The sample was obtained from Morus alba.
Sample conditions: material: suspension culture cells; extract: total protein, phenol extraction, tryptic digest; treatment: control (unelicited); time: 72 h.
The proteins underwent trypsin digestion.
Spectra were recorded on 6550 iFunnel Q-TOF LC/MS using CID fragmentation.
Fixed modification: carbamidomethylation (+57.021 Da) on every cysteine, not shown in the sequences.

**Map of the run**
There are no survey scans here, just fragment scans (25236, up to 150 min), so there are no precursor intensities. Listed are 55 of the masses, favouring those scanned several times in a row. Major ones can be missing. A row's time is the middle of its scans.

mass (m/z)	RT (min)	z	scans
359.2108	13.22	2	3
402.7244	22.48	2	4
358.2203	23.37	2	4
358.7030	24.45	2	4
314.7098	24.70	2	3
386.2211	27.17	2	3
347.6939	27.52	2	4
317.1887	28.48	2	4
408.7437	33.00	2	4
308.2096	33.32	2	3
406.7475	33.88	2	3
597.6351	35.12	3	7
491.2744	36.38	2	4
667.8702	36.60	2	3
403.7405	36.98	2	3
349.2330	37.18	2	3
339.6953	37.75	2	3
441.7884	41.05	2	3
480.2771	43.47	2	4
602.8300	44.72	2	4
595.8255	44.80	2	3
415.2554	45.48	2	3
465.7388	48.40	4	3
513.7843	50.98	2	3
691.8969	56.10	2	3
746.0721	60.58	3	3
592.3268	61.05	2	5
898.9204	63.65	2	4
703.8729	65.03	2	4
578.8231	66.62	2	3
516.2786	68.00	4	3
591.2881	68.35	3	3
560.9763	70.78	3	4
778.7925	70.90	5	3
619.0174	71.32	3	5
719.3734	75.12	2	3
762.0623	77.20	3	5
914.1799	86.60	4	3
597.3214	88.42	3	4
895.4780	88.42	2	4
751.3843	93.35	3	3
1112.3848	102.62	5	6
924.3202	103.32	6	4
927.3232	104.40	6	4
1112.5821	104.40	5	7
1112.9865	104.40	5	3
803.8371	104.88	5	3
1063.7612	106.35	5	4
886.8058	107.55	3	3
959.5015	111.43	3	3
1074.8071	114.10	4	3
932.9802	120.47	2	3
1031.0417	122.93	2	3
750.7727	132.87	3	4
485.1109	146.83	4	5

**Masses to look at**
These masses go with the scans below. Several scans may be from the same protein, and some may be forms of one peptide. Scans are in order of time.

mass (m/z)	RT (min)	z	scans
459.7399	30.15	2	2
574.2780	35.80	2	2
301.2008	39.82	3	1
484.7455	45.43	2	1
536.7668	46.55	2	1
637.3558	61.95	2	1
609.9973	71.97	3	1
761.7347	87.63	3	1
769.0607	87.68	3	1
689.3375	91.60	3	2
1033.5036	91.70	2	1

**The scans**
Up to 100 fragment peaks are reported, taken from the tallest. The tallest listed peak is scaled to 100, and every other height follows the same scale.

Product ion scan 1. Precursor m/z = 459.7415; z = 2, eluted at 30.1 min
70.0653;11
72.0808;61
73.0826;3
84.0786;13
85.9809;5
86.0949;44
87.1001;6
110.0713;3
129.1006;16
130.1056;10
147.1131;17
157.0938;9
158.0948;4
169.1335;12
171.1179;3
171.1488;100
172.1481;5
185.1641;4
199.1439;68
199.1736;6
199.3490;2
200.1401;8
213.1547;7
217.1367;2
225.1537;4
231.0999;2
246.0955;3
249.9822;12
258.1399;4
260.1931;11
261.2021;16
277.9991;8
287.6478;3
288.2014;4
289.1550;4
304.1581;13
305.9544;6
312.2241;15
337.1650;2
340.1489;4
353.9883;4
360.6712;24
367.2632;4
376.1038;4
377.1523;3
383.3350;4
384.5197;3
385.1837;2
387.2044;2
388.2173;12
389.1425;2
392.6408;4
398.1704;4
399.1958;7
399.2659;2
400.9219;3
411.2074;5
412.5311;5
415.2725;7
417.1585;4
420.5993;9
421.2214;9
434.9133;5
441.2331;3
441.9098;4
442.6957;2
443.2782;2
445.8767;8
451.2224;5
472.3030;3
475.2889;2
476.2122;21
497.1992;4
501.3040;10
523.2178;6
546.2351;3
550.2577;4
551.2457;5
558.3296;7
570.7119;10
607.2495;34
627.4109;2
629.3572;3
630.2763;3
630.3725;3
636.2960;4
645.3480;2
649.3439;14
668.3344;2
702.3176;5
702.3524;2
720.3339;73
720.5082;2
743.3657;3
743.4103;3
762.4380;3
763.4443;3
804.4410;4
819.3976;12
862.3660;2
Top hit: VVLMGDER 0.98
Assignments:
171.15	a2
720.33	y6
199.14	b2
72.08	imm V
86.09	imm L/I
607.25	y5
360.67	y6^2
476.21	y4
312.22	b3
304.16	y2
819.40	y7
451.22	precursor-NH3^2
702.32	y6-H2O
158.09	y1-NH3

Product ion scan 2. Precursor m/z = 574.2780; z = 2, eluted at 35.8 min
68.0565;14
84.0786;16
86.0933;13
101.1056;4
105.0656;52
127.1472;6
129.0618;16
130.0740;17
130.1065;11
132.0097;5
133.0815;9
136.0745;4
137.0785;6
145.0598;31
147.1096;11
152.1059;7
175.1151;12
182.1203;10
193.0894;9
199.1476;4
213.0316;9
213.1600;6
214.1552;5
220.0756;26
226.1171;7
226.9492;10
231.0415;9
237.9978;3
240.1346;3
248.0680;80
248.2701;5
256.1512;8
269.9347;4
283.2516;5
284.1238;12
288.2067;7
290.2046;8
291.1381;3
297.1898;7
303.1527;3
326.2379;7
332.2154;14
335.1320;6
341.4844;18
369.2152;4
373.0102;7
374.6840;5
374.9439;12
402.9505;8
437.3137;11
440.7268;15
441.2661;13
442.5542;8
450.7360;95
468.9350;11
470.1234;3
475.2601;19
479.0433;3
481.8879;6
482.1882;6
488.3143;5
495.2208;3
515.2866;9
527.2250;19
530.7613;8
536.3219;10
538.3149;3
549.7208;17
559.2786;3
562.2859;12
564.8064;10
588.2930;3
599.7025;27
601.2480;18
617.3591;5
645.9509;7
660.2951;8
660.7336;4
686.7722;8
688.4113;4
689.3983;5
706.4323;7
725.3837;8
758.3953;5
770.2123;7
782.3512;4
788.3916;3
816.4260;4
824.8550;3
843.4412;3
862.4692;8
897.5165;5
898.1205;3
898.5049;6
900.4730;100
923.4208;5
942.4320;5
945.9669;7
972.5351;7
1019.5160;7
Top hit: SCPDAESIIR 0.99
Assignments:
900.47	y8
450.74	y8^2
248.07	b2
220.08	a2
86.09	imm L/I
284.12	int(PDA)
175.12	y1
530.76	y9^2
288.21	y2
617.36	y5
488.31	y4
688.41	y6

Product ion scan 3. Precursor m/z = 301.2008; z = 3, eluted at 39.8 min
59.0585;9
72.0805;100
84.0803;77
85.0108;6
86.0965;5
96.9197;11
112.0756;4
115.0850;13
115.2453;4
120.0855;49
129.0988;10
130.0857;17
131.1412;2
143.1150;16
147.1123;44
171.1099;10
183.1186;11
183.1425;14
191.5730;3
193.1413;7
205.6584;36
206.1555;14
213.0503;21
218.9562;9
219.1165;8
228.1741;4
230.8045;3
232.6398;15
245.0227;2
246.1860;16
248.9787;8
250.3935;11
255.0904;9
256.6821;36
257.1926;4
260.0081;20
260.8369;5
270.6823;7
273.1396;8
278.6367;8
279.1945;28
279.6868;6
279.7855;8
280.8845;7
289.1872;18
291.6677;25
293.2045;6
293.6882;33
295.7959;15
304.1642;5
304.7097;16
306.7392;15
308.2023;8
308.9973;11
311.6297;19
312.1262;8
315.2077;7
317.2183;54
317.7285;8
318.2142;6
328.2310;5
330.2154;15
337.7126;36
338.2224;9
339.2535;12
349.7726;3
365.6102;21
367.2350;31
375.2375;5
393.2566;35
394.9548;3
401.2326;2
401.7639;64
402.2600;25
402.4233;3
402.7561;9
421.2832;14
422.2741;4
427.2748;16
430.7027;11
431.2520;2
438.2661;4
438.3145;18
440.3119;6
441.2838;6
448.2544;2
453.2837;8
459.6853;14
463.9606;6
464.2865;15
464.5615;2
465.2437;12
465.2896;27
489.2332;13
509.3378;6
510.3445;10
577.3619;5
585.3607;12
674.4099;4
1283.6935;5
Top hit: VKPLFAVK 0.99
Assignments:
72.08	imm V
84.08	imm K-NH3
401.76	y7^2
317.22	y3
147.11	y1
337.71	y6^2
393.26	y7-NH3^2
438.31	b4
289.19	y5^2
130.09	y1-NH3
246.19	y2
464.29	y4
421.28	b4-NH3
308.20	b3-NH3
577.36	y5
86.10	imm L/I
228.17	b2

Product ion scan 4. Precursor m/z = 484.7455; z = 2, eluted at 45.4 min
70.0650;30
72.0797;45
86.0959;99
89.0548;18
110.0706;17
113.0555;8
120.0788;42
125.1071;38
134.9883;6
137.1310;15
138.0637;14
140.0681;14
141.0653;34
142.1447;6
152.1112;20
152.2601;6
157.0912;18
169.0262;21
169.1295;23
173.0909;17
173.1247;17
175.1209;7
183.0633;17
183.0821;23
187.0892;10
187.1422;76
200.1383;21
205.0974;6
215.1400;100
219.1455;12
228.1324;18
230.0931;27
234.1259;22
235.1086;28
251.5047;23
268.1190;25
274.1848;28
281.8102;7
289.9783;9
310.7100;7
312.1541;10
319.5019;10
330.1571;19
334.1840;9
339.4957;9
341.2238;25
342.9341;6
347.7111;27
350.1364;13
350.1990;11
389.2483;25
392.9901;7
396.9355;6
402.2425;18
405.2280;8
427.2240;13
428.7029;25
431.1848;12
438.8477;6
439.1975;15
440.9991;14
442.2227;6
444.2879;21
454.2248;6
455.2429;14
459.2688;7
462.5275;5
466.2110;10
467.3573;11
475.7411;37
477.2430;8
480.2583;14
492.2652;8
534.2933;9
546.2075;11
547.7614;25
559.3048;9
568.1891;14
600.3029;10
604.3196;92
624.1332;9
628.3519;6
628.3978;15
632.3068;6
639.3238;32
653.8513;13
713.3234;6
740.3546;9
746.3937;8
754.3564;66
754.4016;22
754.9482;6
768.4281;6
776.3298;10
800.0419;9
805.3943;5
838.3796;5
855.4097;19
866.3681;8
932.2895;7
Top hit: LTDFSMVR 0.99
Assignments:
215.14	b2
86.10	imm L/I
187.14	a2
754.36	y6
72.08	imm V
120.08	imm F
475.74	precursor-H2O^2
639.32	y5
274.18	y2
855.41	y7
350.14	int(DFS)
312.15	b3-H2O
492.27	y4
477.24	b4
405.23	y3
175.12	y1
838.38	y7-NH3

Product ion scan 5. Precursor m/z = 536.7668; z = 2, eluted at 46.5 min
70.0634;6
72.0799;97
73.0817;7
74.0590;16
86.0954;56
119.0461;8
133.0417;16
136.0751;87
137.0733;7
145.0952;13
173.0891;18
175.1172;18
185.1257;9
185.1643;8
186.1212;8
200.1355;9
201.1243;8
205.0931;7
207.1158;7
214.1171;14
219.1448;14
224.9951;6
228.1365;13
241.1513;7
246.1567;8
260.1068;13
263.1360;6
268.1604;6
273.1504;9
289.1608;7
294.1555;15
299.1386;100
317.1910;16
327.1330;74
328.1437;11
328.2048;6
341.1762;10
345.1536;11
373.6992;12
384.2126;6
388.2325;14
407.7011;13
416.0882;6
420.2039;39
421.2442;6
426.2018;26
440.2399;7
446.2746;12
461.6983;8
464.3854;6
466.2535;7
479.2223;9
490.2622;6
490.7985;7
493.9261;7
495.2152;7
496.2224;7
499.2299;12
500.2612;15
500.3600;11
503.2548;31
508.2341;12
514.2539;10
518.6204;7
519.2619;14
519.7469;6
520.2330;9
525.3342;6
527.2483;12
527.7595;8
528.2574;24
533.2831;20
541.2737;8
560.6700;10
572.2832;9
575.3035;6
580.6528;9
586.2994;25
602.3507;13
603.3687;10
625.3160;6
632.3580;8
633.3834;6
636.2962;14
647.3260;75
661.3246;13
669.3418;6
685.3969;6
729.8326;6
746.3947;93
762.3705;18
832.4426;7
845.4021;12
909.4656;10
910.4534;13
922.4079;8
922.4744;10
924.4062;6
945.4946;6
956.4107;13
Top hit: YYVNLMNR 0.99
Assignments:
299.14	a2
72.08	imm V
746.39	y6
136.08	imm Y
647.33	y5
327.13	b2
86.10	imm L/I
420.20	y3
426.20	b3
528.26	precursor-NH3^2
533.28	y4
175.12	y1
636.30	b5-NH3
214.12	int(VN)
373.70	y6^2
909.47	y7
527.76	precursor-H2O^2
186.12	int(VN-CO)
289.16	y2
263.14	int(YV)
490.26	int(YVNL)

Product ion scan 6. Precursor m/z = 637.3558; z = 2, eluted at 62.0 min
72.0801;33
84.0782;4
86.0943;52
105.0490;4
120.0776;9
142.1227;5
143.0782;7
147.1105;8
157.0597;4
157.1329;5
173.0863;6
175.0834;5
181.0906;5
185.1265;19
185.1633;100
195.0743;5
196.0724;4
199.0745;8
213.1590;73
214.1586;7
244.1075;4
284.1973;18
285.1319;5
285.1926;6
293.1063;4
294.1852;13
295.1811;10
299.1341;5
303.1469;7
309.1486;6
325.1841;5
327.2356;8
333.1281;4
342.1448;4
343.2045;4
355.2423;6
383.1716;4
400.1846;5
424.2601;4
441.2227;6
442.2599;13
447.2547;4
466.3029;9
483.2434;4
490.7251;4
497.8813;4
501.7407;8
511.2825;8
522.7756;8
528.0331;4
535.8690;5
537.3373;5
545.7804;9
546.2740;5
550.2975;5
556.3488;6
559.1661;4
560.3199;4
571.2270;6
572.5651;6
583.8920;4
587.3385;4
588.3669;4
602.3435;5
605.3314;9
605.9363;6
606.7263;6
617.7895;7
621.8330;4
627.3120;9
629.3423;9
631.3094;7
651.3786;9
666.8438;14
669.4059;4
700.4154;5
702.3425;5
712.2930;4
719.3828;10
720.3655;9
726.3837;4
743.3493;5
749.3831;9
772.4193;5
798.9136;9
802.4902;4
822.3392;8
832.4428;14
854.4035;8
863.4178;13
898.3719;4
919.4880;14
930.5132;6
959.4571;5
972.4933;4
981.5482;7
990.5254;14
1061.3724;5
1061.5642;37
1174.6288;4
Top hit: VIAASLNPVDFK 0.90
Assignments:
185.16	a2
213.16	b2
86.09	imm L/I
1061.56	y10
72.08	imm V
185.13	int(IA)
284.20	b3
832.44	y7
990.53	y9
919.49	y8
294.19	y2
442.26	b5
719.38	y6
605.33	y5
651.38	b7-H2O
522.78	y10-NH3^2
147.11	y1
325.18	int(LNP)
537.34	b6-H2O
702.34	y6-NH3
157.13	int(IA-CO)
424.26	b5-H2O
669.41	b7
1174.63	y11

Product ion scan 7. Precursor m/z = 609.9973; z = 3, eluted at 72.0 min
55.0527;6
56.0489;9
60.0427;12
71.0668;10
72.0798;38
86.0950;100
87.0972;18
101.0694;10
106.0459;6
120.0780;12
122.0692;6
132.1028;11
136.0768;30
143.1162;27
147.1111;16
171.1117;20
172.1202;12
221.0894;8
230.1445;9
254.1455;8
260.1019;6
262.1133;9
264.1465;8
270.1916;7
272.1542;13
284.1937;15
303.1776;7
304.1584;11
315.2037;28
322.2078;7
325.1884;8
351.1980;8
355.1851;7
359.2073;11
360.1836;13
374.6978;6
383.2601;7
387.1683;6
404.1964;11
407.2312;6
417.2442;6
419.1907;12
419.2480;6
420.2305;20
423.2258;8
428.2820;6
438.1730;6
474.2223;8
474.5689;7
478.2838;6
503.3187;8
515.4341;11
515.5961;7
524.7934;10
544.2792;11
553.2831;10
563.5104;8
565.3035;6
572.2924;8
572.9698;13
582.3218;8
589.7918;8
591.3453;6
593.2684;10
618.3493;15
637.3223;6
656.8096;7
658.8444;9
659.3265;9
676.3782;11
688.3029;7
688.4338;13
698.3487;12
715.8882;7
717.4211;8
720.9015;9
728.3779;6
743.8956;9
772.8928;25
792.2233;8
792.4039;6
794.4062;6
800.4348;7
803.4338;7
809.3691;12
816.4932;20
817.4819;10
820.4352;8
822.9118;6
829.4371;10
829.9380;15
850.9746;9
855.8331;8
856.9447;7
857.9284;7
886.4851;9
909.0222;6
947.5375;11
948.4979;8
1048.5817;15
Top hit: GLLDIHMPAYVDSIRK 0.99
Assignments:
86.10	imm L/I
72.08	imm V
136.08	imm Y
143.12	a2
772.89	y13^2
171.11	b2
87.10	imm L/I 13C
147.11	y1
829.94	y14^2 13C
618.35	y5
1048.58	y9
284.19	b3
524.79	y9^2
829.44	y14^2
658.84	y11^2
948.50	b9
717.42	y6
325.19	b6^2
820.44	y14-H2O^2
515.60	y13^3

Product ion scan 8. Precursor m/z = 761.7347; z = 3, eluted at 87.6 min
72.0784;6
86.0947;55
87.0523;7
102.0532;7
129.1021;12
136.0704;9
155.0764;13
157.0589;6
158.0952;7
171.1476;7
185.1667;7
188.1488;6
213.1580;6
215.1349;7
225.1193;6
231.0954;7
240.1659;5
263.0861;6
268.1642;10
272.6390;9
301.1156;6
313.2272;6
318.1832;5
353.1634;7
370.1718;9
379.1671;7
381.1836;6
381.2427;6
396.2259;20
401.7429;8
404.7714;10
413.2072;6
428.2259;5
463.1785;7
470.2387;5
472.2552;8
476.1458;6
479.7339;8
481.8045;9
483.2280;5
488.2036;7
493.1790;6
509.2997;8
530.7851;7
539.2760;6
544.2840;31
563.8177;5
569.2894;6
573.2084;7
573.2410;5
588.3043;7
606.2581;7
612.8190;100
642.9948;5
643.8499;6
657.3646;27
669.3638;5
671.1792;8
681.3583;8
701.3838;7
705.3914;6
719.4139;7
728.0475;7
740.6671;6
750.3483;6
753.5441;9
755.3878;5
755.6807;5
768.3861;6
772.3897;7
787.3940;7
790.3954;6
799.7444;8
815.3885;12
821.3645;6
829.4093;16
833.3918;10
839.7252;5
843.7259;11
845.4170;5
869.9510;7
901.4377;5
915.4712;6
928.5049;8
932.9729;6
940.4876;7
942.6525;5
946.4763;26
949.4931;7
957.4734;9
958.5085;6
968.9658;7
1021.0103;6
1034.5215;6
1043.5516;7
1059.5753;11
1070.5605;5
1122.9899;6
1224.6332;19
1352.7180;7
Top hit: IVQMMTEIIPGLQGDLPANSR 0.99
Assignments:
612.82	y12^2
86.09	imm L/I
544.28	y5
657.36	y6
946.48	b8
396.23	int(PGLQ)
1224.63	y12
829.41	y8
815.39	b7-H2O
1059.58	b9
268.16	int(IPG)
833.39	b7
957.47	y9
370.17	int(PANS)
472.26	b4
185.17	a2
772.39	y7
158.10	y1-NH3
231.10	int(TE)
213.16	b2
301.12	int(QGD)
493.18	int(MMTE)
313.23	a3
72.08	imm V
263.09	int(MM)
470.24	y9-H2O^2
669.36	y13^2
1070.56	y10

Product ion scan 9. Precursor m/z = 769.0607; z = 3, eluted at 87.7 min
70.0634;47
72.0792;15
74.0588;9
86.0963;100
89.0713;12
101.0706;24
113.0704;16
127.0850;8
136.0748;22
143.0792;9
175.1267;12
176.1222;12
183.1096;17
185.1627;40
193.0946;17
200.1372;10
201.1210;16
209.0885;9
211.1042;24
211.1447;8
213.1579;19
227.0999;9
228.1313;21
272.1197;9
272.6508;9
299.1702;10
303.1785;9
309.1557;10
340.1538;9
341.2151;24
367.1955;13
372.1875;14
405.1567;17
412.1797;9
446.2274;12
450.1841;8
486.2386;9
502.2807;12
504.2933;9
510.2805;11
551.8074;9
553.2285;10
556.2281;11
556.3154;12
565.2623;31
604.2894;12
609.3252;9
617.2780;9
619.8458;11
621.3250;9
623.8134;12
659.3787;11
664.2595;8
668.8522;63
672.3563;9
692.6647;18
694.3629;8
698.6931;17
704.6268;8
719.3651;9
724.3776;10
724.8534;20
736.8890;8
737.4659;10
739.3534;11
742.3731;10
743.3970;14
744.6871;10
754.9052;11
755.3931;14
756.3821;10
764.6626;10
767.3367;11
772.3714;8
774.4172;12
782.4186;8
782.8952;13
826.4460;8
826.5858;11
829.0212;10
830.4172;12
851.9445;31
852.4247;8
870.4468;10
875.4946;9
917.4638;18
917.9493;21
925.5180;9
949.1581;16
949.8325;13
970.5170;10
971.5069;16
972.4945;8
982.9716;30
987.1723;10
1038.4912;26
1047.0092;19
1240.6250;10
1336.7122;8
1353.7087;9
Top hit: unassigned

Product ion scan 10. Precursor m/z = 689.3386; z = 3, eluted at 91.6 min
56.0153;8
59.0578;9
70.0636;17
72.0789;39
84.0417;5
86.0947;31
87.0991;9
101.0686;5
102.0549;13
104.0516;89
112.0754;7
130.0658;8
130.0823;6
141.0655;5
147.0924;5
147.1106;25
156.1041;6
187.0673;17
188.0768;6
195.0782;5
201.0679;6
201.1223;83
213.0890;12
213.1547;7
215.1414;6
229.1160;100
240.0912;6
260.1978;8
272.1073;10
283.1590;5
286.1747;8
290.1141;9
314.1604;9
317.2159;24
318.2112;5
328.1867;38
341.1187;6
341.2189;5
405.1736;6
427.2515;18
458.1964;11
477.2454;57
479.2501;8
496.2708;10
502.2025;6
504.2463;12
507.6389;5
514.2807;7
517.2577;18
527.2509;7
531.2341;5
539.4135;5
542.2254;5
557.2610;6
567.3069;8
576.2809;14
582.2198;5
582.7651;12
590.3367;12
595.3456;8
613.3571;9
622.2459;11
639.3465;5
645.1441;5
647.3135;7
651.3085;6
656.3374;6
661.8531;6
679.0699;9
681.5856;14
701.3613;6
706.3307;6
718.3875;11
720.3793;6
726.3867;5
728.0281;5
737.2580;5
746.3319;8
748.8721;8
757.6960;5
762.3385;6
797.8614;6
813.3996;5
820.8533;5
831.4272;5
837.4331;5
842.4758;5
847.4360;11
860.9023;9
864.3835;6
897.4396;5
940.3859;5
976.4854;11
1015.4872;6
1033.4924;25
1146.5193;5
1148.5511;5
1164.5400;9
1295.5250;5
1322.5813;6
Top hit: DLVVSVMSAMGEEQICGLK 0.75
Assignments:
229.12	b2
104.05	imm M
201.12	a2
477.25	y4
72.08	imm V
328.19	b3
86.09	imm L/I
147.11	y1
1033.49	b10
317.22	y3
517.26	y9^2
427.25	b4
102.05	imm E
590.34	y5
582.77	y10^2
718.39	y6
847.44	y7
976.49	y8
496.27	b5-H2O
272.11	int(MSA-H2O)
290.11	int(MSA)
1164.54	y10
613.36	b6
860.90	y16-H2O^2
286.17	int(VVS)
595.35	b6-H2O
260.20	y2
514.28	b5
1015.49	b10-H2O
701.36	y6-NH3
831.43	b8
726.39	b7-H2O
1146.52	y10-H2O

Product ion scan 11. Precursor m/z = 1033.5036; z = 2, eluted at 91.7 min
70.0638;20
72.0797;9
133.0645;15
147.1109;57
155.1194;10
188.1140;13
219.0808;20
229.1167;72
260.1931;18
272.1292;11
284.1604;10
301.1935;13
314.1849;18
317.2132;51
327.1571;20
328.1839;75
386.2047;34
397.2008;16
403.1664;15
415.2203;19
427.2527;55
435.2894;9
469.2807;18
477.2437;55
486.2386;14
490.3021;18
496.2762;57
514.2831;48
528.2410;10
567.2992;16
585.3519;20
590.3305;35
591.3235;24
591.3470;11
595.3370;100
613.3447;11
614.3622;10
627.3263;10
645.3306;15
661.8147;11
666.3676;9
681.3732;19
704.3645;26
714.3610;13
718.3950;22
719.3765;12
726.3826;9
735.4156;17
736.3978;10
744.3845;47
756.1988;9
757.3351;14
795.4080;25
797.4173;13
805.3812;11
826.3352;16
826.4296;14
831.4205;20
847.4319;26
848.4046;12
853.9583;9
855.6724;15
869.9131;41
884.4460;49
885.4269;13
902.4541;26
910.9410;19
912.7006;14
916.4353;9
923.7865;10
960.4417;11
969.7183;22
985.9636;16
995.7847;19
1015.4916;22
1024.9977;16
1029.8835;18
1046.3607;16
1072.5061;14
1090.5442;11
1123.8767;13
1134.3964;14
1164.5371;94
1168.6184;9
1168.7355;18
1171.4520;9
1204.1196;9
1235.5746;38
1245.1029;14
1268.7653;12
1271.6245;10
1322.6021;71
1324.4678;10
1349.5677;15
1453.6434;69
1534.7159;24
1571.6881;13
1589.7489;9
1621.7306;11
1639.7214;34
Top hit: DLVVSVMSAMGEEQICGLK 0.75
Assignments:
595.34	b6-H2O
1164.54	y10
328.18	b3
229.12	b2
1322.60	y12
1453.64	y13
147.11	y1
496.28	b5-H2O
477.24	y4
427.25	b4
317.21	y3
884.45	b9-H2O
514.28	b5
744.38	b7
869.91	y16^2
1235.57	y11
590.33	y5
1639.72	y15
847.43	y7
902.45	b9
1534.72	y14-H2O
718.40	y6
1015.49	b10-H2O
831.42	b8
910.94	y17-NH3^2
260.19	y2
1025.00	precursor-NH3^2
1072.51	b11-H2O
661.81	y12^2
1621.73	y15-H2O
613.34	b6
1090.54	b11
72.08	imm V
726.38	b7-H2O
1589.75	b15

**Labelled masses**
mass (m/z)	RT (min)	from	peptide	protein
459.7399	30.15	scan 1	VVLMGDER	Uncharacterized protein (W9SIL0)
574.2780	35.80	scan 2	SCPDAESIIR	Peroxidase (W9SM58)
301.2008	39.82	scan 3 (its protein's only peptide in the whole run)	VKPLFAVK	Phosphosulfolactate synthase (W9QER1) (rests on one peptide)
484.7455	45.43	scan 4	LTDFSMVR	Dynamin-related protein 1E (W9RDK7)
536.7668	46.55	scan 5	YYVNLMNR	Peroxidase (W9SM58)
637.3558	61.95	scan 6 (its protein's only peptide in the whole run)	VIAASLNPVDFK	Quinone oxidoreductase-like protein (W9S0J5) (rests on one peptide)
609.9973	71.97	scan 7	GLLDIHMPAYVDSIRK	beta-glucosidase (W9RE06)
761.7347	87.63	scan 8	IVQMMTEIIPGLQGDLPANSR	beta-glucosidase (W9RE06)
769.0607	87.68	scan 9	no label	-
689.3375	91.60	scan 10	DLVVSVMSAMGEEQICGLK (uncertain)	-
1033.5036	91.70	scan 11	DLVVSVMSAMGEEQICGLK (uncertain)	-

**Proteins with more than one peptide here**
- Scans 2 and 5: 2 peptides of Peroxidase (L484_001961, W9SM58, Morus notabilis). These scans cover residues 44-53 and 262-269 of its 350 residues.
- Scans 7 and 8: 2 peptides of beta-glucosidase (L484_009351, W9RE06, Morus notabilis). These scans cover residues 186-206 and 246-261 of its 620 residues.